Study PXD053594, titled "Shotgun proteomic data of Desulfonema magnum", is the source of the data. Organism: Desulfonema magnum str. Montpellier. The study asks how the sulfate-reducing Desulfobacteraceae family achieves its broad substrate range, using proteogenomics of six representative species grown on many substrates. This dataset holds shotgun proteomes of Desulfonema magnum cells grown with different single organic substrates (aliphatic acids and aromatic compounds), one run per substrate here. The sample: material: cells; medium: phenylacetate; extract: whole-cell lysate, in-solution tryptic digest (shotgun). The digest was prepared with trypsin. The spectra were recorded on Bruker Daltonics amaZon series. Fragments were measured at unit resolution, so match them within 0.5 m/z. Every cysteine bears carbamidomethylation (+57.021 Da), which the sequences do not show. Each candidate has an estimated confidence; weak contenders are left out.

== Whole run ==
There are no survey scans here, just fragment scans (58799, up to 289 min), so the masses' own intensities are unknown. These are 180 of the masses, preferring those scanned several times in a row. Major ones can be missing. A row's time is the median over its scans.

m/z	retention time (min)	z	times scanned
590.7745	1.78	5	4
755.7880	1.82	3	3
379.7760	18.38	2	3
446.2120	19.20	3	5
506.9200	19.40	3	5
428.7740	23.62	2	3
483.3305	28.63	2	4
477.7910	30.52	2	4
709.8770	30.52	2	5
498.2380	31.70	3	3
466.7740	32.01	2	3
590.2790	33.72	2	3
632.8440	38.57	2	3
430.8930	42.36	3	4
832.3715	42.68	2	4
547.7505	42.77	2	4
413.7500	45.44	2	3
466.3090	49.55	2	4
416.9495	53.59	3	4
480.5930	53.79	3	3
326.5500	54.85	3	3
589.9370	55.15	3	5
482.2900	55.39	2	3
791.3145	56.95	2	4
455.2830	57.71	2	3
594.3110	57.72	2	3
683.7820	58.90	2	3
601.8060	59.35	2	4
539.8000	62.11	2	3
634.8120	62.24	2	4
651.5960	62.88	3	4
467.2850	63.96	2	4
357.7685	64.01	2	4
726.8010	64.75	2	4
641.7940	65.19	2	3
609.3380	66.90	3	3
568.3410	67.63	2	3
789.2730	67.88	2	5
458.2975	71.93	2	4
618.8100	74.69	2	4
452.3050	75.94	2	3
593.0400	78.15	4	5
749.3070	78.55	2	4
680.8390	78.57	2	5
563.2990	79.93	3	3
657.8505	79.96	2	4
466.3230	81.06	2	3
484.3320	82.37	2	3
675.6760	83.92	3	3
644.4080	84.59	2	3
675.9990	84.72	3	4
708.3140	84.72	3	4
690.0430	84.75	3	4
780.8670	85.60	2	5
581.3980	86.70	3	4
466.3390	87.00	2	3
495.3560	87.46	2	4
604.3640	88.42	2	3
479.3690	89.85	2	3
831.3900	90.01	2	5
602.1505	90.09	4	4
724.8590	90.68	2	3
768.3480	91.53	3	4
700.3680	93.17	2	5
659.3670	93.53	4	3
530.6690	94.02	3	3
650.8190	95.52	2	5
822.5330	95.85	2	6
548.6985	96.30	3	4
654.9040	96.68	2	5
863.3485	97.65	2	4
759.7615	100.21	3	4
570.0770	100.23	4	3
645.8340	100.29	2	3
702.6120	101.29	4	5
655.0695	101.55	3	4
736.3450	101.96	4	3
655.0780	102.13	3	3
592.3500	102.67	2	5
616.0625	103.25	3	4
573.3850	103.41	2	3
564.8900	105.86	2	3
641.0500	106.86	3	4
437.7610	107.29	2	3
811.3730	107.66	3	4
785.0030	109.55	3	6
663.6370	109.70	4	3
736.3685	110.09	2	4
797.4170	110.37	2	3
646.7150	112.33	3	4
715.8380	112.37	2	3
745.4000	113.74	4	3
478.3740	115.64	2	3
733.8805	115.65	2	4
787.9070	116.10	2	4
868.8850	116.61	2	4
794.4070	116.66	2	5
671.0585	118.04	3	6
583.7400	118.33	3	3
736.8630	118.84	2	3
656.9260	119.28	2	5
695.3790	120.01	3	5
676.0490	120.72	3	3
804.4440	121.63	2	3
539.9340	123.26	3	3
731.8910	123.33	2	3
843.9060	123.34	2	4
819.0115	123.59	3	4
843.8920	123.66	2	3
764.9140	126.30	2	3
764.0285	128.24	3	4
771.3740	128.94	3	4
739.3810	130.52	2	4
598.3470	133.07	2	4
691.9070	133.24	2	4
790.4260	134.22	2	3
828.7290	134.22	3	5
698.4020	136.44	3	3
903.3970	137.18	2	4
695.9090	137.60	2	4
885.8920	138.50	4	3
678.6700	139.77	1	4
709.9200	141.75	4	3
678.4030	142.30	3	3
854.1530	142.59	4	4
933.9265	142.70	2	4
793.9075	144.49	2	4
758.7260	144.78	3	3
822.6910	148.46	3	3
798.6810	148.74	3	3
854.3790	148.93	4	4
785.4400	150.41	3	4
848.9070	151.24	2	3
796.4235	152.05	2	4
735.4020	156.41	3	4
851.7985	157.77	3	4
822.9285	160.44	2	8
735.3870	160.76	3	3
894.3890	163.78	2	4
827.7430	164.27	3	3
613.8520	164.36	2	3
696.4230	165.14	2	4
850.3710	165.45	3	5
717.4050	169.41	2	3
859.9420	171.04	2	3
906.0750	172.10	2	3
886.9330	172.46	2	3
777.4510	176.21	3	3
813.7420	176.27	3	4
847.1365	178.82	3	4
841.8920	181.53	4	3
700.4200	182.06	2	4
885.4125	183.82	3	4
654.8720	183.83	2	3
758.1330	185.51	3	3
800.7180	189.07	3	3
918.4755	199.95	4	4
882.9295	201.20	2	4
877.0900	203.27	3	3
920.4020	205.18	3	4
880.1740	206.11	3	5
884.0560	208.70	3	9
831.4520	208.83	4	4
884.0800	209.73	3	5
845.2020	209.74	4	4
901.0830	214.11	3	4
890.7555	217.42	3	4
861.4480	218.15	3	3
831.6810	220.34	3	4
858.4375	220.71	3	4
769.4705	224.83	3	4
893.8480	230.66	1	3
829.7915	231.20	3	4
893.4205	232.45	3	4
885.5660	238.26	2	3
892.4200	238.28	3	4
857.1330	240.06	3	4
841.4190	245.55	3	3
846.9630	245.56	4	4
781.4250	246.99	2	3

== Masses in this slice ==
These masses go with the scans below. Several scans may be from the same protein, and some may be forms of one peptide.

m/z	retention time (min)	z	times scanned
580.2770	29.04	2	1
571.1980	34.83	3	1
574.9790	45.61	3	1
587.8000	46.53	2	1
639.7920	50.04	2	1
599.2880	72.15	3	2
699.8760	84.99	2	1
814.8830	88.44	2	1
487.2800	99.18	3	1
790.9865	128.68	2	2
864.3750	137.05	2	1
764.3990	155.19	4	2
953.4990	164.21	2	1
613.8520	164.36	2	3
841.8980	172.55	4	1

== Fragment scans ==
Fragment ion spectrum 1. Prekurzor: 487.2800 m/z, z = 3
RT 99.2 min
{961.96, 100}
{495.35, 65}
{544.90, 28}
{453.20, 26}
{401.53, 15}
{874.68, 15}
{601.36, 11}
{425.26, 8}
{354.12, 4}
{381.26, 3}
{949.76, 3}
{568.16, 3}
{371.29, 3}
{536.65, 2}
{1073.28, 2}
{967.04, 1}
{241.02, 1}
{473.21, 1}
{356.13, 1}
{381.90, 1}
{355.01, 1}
Fragment ions: {"371.29": "y3+ +PVR", "381.26": "y6++ +VYK", "874.68": "y7+ +I", "495.35": "y8++ +D", "544.90": "y9++ +V", "601.36": "y10++ +L", "401.53": "y10+++", "453.20": "b4-H2O+"}
Best hit: EELVDIVYKPVR [0.99]
From: Adenylylsulfate reductase, subunit alpha (aprA, A0A975BU68)

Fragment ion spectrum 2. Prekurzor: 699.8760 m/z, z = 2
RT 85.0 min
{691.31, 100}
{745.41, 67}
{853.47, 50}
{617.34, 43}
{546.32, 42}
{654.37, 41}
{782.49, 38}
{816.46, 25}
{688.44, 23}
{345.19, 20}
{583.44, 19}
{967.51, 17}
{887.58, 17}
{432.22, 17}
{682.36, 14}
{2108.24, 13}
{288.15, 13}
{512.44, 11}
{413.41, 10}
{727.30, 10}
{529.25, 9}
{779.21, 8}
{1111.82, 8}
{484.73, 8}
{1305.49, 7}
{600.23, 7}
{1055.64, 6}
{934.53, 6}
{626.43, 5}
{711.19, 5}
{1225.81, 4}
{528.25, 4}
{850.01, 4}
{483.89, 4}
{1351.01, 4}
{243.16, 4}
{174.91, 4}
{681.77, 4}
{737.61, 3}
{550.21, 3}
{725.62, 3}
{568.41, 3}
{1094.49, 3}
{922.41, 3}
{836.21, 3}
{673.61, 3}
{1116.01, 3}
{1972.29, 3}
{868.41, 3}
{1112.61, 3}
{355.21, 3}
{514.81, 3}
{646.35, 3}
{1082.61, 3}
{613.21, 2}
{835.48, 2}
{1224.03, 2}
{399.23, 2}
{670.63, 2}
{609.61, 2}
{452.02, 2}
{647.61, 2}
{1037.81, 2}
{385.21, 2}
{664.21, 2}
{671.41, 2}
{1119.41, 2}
Fragment ions: {"288.15": "y2+ +LR", "345.19": "y3+ +G", "432.22": "y4+ +S", "546.32": "y5+ +N", "617.34": "y6+ +A", "688.44": "y7+ +A", "745.41": "y8+ +G", "816.46": "y9+ +A", "887.58": "y10+ +A", "413.41": "b4+", "512.44": "b5+ +V", "583.44": "b6+ +A", "654.37": "b7+ +A", "782.49": "b9+ +GA", "853.47": "b10+ +A", "967.51": "b11+ +N", "528.25": "y5-H2O+", "529.25": "y5-NH3+", "600.23": "y6-NH3+", "727.30": "y8-H2O+", "484.73": "y11-H2O++", "835.48": "b10-H2O+", "1094.49": "b13-NH3+", "385.21": "a4+", "626.43": "a7+", "691.31": "p-H2O++"}
Best hit: VALEVAAGAANSGLR [0.99]
From: Indolepyruvate oxidoreductase subunit IorA (iorA2, A0A975BQ53)

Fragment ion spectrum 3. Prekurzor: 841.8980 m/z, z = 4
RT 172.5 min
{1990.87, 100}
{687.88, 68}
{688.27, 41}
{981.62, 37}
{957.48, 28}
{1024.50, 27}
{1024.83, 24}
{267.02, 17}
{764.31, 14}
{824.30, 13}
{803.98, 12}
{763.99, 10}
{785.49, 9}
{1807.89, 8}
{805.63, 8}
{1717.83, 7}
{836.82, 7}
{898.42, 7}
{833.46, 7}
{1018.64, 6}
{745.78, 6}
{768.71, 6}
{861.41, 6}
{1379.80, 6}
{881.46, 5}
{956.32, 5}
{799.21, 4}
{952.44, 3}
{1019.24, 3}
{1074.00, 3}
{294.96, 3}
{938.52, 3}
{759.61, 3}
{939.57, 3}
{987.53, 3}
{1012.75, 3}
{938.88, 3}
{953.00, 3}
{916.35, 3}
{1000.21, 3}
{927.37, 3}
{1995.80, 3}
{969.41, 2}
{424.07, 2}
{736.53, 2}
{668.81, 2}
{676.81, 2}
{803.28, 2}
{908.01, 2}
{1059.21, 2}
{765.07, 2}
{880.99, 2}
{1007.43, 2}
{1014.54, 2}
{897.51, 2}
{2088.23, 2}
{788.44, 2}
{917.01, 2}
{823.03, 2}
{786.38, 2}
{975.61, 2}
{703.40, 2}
Fragment ions: {"788.44": "y5+", "956.32": "y7+ +PA", "687.88": "y10++ +FRD", "1717.83": "y13+ +IDD", "785.49": "y18+++", "861.41": "y20+++ +LD", "957.48": "y22+++ +CE", "1024.50": "y24+++ +EA", "294.96": "b2+ +FF", "424.07": "b3+ +E", "897.51": "b7+", "824.30": "b13++", "880.99": "b14++ +I", "1990.87": "b16+ +DD", "803.98": "b19+++ +FRD", "267.02": "a2+"}
Best hit: FFEACELDFTHHLIDDFRDPAYYTWR [0.98]
From: Sulfite reductase, dissimilatory-type, subunit beta (dsrB, A0A975GSN7)

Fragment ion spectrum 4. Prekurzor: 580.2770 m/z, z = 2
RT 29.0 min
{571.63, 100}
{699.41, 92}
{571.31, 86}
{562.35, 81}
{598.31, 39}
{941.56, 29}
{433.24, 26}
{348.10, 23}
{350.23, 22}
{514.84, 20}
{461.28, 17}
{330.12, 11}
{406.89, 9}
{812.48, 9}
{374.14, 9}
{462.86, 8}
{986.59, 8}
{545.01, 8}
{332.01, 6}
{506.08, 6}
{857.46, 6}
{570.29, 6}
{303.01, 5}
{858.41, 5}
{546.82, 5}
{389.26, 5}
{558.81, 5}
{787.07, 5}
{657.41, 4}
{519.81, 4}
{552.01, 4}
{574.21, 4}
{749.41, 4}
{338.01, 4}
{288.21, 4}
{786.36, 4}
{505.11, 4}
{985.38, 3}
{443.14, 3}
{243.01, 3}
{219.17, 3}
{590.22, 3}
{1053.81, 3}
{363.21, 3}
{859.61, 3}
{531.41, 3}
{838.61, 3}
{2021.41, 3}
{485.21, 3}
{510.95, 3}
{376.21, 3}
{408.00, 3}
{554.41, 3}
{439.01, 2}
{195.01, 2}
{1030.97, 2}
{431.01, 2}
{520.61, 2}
Fragment ions: {"374.14": "y3+ +AQR", "562.35": "y5+ +GM", "699.41": "y6+ +H", "350.23": "y6++", "812.48": "y7+ +I", "406.89": "y7++", "941.56": "y8+ +E", "514.84": "y9++ +S", "219.17": "b2+ +MS", "348.10": "b3+ +E", "461.28": "b4+ +I", "598.31": "b5+ +H", "786.36": "b7+ +GM", "857.46": "b8+ +A", "985.38": "b9+ +Q", "330.12": "b3-H2O+", "443.14": "b4-H2O+", "433.24": "a4+", "570.29": "a5+", "571.63": "p-H2O++"}
Best hit: MSEIHGMAQR [0.99]
From: Indolepyruvate oxidoreductase subunit IorB (dnm_055670, A0A975BPZ4)

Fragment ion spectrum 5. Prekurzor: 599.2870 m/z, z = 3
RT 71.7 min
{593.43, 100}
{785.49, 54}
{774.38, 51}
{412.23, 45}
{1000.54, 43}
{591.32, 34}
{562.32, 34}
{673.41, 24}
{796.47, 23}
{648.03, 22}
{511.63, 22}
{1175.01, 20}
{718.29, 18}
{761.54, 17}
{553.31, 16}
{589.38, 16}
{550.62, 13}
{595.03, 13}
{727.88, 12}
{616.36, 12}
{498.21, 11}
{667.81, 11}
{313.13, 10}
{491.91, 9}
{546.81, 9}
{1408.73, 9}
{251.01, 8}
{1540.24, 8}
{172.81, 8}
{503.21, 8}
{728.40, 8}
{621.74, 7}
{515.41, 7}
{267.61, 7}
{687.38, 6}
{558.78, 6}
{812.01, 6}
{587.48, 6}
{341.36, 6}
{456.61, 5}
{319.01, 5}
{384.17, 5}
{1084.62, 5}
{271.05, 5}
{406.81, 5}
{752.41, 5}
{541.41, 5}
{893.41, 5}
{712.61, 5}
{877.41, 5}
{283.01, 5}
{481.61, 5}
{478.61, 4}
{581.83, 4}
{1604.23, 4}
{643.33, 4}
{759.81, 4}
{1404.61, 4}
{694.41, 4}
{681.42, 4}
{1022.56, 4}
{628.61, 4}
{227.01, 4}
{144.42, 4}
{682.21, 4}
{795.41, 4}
Fragment ions: {"616.36": "y5+", "673.41": "y6+ +G", "774.38": "y7+ +T", "1000.54": "y9+ +PE", "681.42": "b6+", "341.36": "b6++", "796.47": "b7+ +D", "893.41": "b8+ +P", "1022.56": "b9+ +E", "511.63": "b9++", "562.32": "b10++ +T", "648.03": "b12++ +GD", "1408.73": "b13+ +L", "491.91": "y9-H2O++", "553.31": "b10-H2O++", "581.83": "b11-H2O++", "251.01": "y4++ or b2+", "593.43": "p-H2O+++"}
Best hit: IHTISEDPETGDLNVR [0.99]
From: 4Fe-4S dicluster domain-containing protein (dnm_036620, A0A975GP77)

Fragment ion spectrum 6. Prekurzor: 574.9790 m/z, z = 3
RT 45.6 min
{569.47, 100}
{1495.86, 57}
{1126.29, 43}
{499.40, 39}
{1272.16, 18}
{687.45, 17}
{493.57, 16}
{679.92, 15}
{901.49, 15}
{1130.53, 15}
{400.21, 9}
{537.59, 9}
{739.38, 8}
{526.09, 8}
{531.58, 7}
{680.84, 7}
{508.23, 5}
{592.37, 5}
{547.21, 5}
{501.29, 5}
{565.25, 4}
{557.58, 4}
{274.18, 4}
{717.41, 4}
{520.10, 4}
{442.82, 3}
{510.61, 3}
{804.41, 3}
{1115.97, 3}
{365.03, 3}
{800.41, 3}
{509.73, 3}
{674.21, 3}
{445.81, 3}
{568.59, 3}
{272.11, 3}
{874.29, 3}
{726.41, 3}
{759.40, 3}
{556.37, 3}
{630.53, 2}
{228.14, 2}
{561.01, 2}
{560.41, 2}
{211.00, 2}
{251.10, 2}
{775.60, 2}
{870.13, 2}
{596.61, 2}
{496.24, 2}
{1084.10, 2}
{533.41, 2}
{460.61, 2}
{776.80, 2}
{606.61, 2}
Fragment ions: {"272.11": "y2+ +PR", "400.21": "y3+ +K", "501.29": "y4+ +T", "687.45": "y6+ +GE", "800.41": "y7+ +L", "901.49": "y8+ +T", "679.92": "y13++", "1495.86": "y14+ +H", "499.40": "y14+++", "537.59": "y15+++ +N", "228.14": "b2+ +IN", "547.21": "b11++", "726.41": "b14++ +ETK", "739.38": "y14-H2O++", "804.41": "b8-H2O+", "717.41": "b14-H2O++", "493.57": "y14-H2O+++ or y14-NH3+++"}
Best hit: INHSTAVVTLGETKPR [0.99]
From: Indolepyruvate oxidoreductase subunit IorA (iorA2, A0A975BQ53)

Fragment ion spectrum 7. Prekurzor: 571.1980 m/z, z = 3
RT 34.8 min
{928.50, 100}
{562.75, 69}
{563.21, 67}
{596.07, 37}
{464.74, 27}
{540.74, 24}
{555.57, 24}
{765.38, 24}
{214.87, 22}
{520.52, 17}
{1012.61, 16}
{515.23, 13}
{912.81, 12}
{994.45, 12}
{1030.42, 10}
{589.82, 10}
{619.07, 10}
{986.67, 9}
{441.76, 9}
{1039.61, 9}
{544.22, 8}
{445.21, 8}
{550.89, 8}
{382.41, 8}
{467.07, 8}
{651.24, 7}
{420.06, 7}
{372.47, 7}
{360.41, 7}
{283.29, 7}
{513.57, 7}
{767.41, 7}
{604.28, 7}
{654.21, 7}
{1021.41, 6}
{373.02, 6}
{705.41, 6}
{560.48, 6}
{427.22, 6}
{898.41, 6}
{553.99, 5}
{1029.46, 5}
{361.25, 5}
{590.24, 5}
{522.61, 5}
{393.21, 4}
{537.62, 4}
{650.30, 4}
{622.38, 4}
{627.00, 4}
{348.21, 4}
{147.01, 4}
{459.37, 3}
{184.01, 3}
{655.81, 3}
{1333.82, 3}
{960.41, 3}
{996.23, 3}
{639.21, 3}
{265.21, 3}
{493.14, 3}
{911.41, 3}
Fragment ions: no ion series assigned
Best hit: no confident match

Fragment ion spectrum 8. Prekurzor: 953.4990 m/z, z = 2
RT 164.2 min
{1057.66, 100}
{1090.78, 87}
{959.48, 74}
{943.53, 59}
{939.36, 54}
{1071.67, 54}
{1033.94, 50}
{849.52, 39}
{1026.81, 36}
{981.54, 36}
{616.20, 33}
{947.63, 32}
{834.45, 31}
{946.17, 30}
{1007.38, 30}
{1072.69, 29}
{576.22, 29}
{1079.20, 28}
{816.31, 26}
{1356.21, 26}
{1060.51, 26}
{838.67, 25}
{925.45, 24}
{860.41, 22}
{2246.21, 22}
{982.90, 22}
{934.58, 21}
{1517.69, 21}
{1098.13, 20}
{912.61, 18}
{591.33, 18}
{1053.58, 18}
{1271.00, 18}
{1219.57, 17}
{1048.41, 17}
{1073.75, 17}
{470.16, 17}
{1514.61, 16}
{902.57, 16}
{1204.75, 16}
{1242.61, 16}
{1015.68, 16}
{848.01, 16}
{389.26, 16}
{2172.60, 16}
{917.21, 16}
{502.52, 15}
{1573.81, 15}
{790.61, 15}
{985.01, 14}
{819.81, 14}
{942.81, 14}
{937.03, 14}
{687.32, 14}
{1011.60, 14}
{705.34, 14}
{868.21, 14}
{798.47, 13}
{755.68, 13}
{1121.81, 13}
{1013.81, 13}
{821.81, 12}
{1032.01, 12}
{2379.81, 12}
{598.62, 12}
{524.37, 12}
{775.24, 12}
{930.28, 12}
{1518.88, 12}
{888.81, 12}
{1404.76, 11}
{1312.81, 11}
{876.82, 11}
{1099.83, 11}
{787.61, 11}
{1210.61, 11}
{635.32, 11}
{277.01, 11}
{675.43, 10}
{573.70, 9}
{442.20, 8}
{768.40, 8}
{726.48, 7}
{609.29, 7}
Fragment ions: {"389.26": "y3+ +LEK", "502.52": "y4+ +L", "849.52": "y7+ +FEA", "1090.78": "y9+ +QI", "1219.57": "y10+ +E", "838.67": "y14++", "616.20": "b5+", "687.32": "b6+ +A", "816.31": "b7+ +E", "1057.66": "b9+ +QI", "1204.75": "b10+ +F", "1404.76": "b12+ +EA", "1517.69": "b13+ +L", "470.16": "b4-H2O+", "798.47": "b7-H2O+", "1518.88": "b13+ isotope"}
Best hit: TEQEQAEQIFEALLEK [0.99]
From: Trigger factor (tig, A0A975BN53)

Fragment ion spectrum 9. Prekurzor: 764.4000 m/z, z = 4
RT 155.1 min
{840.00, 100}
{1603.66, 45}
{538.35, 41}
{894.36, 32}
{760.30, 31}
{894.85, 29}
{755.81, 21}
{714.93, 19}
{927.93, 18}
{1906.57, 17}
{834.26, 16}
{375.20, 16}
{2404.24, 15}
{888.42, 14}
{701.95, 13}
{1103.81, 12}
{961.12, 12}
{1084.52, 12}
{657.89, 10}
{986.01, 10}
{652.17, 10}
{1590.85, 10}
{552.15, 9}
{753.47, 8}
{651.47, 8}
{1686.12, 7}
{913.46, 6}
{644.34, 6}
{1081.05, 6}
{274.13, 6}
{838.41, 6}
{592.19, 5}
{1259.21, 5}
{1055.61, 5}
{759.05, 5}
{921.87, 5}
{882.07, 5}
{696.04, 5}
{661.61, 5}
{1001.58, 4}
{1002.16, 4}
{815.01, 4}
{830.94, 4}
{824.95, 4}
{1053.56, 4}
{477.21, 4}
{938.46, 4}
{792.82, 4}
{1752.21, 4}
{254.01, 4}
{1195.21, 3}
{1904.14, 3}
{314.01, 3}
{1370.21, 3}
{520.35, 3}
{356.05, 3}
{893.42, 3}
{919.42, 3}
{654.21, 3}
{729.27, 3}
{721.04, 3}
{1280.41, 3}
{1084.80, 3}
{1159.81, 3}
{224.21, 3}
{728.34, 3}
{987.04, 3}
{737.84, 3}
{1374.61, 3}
Fragment ions: {"274.13": "y2+ +VR", "375.20": "y3+ +T", "538.35": "y4+ +Y", "651.47": "y5+ +L", "1053.56": "y9+", "753.47": "y13++", "986.01": "y18++", "657.89": "y18+++", "919.42": "y24+++", "729.27": "b5+", "1084.52": "b8+ +ILE", "1001.58": "b17++", "701.95": "b18+++ +T", "1081.05": "b19++ +G", "2404.24": "b21+ +DE", "1259.21": "b22++ +L", "840.00": "b22+++", "894.36": "b23+++ +Y", "961.12": "b25+++ +TV", "520.35": "y4-H2O+", "714.93": "b19-H2O+++", "888.42": "b23-H2O+++", "652.17": "y18-NH3+++ or y18-H2O+++", "927.93": "b24+++ or b16-H2O++", "760.30": "p-H2O++++"}
Best hit: WLYHEILEPGVLVHVSETGDELYTVR [0.99]
From: Sulfite reductase, dissimilatory-type, subunit beta (dsrB, A0A975GSN7)

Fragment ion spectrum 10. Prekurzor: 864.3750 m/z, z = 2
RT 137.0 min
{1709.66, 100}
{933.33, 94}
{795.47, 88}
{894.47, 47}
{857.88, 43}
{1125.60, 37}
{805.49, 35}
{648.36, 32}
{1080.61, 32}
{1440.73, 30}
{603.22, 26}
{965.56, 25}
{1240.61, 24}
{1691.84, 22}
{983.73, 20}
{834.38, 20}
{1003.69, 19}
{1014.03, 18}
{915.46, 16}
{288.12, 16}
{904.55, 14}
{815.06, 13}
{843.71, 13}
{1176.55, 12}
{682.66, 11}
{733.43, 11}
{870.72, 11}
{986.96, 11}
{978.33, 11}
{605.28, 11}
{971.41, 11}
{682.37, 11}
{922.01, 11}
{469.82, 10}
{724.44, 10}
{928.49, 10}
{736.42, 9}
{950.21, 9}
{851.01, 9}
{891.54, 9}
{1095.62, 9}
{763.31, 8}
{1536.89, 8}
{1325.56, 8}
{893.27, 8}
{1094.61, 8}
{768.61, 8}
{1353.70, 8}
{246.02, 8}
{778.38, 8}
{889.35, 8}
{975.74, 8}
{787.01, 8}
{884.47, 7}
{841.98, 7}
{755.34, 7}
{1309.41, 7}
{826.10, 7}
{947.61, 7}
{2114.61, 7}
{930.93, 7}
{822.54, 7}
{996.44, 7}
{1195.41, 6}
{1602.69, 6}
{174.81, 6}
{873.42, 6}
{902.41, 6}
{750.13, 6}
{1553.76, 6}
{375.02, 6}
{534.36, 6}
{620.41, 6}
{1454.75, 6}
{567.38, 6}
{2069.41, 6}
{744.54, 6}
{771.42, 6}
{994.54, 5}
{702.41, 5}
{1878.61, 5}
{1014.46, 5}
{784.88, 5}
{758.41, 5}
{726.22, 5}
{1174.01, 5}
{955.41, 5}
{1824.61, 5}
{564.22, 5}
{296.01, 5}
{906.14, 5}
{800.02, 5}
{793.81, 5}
Fragment ions: {"288.12": "y2+ +IR", "534.36": "y4+ +MD", "648.36": "y5+ +N", "795.47": "y6+ +F", "894.47": "y7+ +V", "965.56": "y8+ +A", "1125.60": "y9+ +C", "1240.61": "y10+ +D", "1353.70": "y11+ +L", "603.22": "b6+", "763.31": "b7+ +C", "834.38": "b8+ +A", "933.33": "b9+ +V", "1080.61": "b10+ +F", "1325.56": "b12+ +NM", "1440.73": "b13+ +D", "1553.76": "b14+ +I", "778.38": "y6-NH3+", "947.61": "y8-H2O+", "915.46": "b9-H2O+", "1176.55": "b11-H2O+"}
Best hit: MGADLDCAVFNMDIR [0.99]
From: 4Fe-4S dicluster domain-containing protein (dnm_036620, A0A975GP77)

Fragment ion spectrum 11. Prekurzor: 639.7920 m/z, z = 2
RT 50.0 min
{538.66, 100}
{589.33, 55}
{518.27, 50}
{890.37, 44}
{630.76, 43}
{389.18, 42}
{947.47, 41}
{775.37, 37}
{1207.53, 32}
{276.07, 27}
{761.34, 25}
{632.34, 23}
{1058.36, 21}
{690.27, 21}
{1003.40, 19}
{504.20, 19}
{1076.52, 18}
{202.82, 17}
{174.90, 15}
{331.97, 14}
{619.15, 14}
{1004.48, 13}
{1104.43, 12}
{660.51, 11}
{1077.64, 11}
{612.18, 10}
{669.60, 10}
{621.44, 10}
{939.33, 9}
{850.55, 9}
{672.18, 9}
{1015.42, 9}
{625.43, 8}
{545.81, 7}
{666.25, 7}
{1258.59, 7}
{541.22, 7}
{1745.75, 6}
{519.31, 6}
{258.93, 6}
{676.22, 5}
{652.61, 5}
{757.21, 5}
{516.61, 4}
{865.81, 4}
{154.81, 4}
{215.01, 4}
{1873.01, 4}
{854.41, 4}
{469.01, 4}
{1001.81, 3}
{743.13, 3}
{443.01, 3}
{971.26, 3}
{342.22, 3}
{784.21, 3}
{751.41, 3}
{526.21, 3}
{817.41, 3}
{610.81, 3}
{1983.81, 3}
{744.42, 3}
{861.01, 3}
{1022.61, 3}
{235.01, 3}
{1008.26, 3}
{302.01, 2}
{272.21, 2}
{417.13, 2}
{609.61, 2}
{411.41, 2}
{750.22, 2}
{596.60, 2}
Fragment ions: {"276.07": "y2+ +TR", "518.27": "y4+ +EI", "589.33": "y5+ +A", "660.51": "y6+ +A", "775.37": "y7+ +D", "947.47": "y9+ +GD", "1076.52": "y10+ +E", "538.66": "y10++", "1207.53": "y11+ +M", "331.97": "b3+ +AME", "504.20": "b5+ +GD", "619.15": "b6+ +D", "690.27": "b7+ +A", "761.34": "b8+ +A", "1003.40": "b10+ +EI", "1104.43": "b11+ +T", "672.18": "b7-H2O+", "743.13": "b8-H2O+", "389.18": "b4+ or y3+", "890.37": "y8+ or b9+", "630.76": "p-H2O++", "519.31": "y4+ isotope", "1004.48": "b10+ isotope", "1077.64": "y10+ isotope"}
Best hit: AMEGDDAAEITR [0.99]
From: Chaperone protein DnaK (dnaK, A0A975BRW0)

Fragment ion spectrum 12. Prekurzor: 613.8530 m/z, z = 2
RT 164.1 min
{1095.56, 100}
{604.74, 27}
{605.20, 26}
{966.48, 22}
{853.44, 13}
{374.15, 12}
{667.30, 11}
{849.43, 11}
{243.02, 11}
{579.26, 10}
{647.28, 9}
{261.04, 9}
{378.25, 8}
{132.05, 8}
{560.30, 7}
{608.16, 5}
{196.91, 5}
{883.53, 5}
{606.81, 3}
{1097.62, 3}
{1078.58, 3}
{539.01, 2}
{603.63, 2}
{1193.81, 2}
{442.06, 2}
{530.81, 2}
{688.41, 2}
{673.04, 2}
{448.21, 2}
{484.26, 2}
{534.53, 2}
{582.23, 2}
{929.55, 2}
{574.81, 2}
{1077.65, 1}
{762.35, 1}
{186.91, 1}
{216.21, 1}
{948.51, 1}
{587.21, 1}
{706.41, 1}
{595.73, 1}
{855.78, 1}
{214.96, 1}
Fragment ions: {"853.44": "y6+", "374.15": "b3+ +FLI", "243.02": "b2-H2O+ or y2-H2O+", "261.04": "y2+ or b2+", "966.48": "y7+ or b7+", "604.74": "p-H2O++"}
Best hit: FLIRYICNK [0.40]
From: Glycosyl transferase, family II (dnm_004550, A0A975BFX4), if the peptide is right

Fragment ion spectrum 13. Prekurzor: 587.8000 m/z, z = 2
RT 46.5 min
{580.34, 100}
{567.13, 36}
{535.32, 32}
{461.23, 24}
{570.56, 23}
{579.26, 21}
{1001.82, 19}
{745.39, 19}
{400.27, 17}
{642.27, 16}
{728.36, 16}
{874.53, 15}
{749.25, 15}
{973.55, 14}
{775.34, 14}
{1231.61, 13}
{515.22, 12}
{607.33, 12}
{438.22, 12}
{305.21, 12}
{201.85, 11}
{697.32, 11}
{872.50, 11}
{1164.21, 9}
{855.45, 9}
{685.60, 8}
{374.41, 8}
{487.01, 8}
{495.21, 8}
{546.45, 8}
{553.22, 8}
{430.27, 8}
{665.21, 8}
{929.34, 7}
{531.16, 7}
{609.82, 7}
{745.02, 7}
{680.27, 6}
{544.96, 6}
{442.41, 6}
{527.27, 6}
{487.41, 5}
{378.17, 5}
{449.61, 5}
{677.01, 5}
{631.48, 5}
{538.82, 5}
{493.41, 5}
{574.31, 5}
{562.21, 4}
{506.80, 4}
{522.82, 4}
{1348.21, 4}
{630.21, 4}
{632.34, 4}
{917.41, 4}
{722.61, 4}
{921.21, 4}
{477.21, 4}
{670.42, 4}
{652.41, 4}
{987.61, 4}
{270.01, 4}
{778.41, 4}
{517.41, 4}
Fragment ions: {"374.41": "y3+ +NIK", "461.23": "y4+ +S", "574.31": "y5+ +I", "631.48": "y6+ +G", "745.39": "y7+ +N", "874.53": "y8+ +E", "438.22": "y8++", "973.55": "y9+ +V", "487.41": "y9++", "430.27": "b4+", "728.36": "y7-NH3+", "535.32": "y10-H2O++", "527.27": "b5-NH3+", "697.32": "b7-NH3+"}
Best hit: SNVENGISNIK [0.99]
From: Chaperone protein DnaK (dnaK, A0A975BRW0)

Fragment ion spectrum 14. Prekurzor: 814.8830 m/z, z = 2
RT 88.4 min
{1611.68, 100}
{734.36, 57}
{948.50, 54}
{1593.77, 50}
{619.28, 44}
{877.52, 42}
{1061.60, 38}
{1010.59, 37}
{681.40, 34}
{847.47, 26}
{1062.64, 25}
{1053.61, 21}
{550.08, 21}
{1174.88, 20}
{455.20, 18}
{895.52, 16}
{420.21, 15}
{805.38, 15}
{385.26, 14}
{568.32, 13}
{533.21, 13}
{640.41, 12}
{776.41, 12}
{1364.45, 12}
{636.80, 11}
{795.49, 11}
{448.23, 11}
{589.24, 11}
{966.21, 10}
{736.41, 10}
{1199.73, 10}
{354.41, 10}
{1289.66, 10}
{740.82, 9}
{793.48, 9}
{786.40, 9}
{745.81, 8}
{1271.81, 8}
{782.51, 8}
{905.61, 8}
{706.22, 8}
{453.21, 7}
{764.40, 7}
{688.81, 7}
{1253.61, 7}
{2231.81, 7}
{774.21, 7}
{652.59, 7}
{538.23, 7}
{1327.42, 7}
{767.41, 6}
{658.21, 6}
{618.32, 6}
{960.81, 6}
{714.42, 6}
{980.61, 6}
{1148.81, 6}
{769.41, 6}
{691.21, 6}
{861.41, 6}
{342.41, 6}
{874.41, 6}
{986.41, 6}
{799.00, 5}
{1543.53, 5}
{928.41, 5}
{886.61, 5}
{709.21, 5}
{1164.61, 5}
Fragment ions: {"448.23": "y4+", "619.28": "y6+ +GN", "734.36": "y7+ +D", "847.47": "y8+ +I", "948.50": "y9+ +T", "1061.60": "y10+ +L", "1289.66": "y12+ +DI", "786.40": "y15++ +PGQ", "455.20": "b5+", "568.32": "b6+ +I", "681.40": "b7+ +L", "782.51": "b8+ +T", "895.52": "b9+ +I", "1010.59": "b10+ +D", "764.40": "b8-H2O+", "877.52": "b9-H2O+", "1164.61": "b12-NH3+", "1062.64": "y10+ isotope"}
Best hit: GPGQDILTIDGNSADR [0.99]
From: Probable pectate lyase C (dnm_012300, A0A975BHP0)

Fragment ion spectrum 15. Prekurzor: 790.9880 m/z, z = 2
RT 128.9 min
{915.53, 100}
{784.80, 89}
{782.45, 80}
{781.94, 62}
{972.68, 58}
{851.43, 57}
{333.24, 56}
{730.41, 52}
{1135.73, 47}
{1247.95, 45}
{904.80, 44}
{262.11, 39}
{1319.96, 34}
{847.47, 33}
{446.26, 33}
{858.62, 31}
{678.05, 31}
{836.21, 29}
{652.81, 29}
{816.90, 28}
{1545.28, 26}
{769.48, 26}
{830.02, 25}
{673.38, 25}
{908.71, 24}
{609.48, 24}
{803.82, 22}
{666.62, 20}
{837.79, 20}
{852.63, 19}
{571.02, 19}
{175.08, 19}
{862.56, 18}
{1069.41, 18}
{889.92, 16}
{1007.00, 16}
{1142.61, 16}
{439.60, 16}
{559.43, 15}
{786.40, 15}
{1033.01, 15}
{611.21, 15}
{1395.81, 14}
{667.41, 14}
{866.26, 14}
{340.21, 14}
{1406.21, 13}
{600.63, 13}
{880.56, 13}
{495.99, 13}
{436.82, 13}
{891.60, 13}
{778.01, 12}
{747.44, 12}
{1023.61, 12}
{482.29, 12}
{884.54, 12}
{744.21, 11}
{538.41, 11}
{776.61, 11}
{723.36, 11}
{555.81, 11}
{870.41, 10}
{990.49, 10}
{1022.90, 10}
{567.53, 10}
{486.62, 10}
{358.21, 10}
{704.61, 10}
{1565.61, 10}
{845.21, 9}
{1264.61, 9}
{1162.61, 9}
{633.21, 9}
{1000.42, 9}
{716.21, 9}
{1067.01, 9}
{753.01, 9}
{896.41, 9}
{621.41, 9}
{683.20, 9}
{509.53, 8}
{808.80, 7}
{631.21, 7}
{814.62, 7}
Fragment ions: {"175.08": "y1+ +R", "262.11": "y2+ +S", "333.24": "y3+ +A", "446.26": "y4+ +L", "559.43": "y5+ +L", "673.38": "y6+ +N", "730.41": "y7+ +G", "858.62": "y8+ +Q", "915.53": "y9+ +G", "972.68": "y10+ +G", "1142.61": "y12+ +AV", "621.41": "y13++ +V", "678.05": "y14++ +I", "340.21": "b3+ +LII", "439.60": "b4+ +V", "609.48": "b6+ +AV", "666.62": "b7+ +G", "723.36": "b8+ +G", "851.43": "b9+ +Q", "908.71": "b10+ +G", "1135.73": "b12+ +NL", "1319.96": "b14+ +LA", "891.60": "b10-NH3+", "482.29": "a5+", "781.94": "p-H2O++", "852.63": "b9+ isotope"}
Best hit: LIIVAVGGQGNLLASR [0.99]
From: Indolepyruvate oxidoreductase subunit IorB (dnm_055670, A0A975BPZ4)

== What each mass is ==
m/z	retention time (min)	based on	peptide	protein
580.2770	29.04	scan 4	MSEIHGMAQR	Indolepyruvate oxidoreductase subunit IorB (A0A975BPZ4)
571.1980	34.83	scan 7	not assigned	-
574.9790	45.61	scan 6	INHSTAVVTLGETKPR	iorA2
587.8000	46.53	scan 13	SNVENGISNIK	dnaK
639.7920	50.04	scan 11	AMEGDDAAEITR	dnaK
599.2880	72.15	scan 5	IHTISEDPETGDLNVR	4Fe-4S dicluster domain-containing protein (A0A975GP77)
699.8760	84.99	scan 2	VALEVAAGAANSGLR	iorA2
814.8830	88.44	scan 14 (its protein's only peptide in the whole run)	GPGQDILTIDGNSADR	Probable pectate lyase C (A0A975BHP0) (rests on one peptide)
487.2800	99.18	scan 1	EELVDIVYKPVR	aprA
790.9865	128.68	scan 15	LIIVAVGGQGNLLASR	Indolepyruvate oxidoreductase subunit IorB (A0A975BPZ4)
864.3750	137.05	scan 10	MGADLDCAVFNMDIR	4Fe-4S dicluster domain-containing protein (A0A975GP77)
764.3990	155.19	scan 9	WLYHEILEPGVLVHVSETGDELYTVR	dsrB
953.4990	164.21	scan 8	TEQEQAEQIFEALLEK	tig
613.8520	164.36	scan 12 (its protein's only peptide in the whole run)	FLIRYICNK (only a guess)	Glycosyl transferase, family II (A0A975BFX4), if the peptide is right (rests on one peptide)
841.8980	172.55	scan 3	FFEACELDFTHHLIDDFRDPAYYTWR	dsrB

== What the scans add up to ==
- Scans 2 and 6: 2 peptides of Indolepyruvate oxidoreductase subunit IorA (iorA2, A0A975BQ53). These scans cover residues 67-81 and 175-190 of its 617 residues.
- Scans 3 and 9: 2 peptides of Sulfite reductase, dissimilatory-type, subunit beta (dsrB, A0A975GSN7). These scans cover residues 41-66 and 350-375 of its 382 residues.
- Scans 4 and 15: 2 peptides of Indolepyruvate oxidoreductase subunit IorB (dnm_055670, A0A975BPZ4). These scans cover residues 6-21 and 36-45 of its 197 residues.
- Scans 5 and 10: 2 peptides of 4Fe-4S dicluster domain-containing protein (dnm_036620, A0A975GP77). These scans cover residues 231-245 and 271-286 of its 953 residues.
- Scans 11 and 13: 2 peptides of Chaperone protein DnaK (dnaK, A0A975BRW0). These scans cover residues 544-554 and 556-567 of its 630 residues.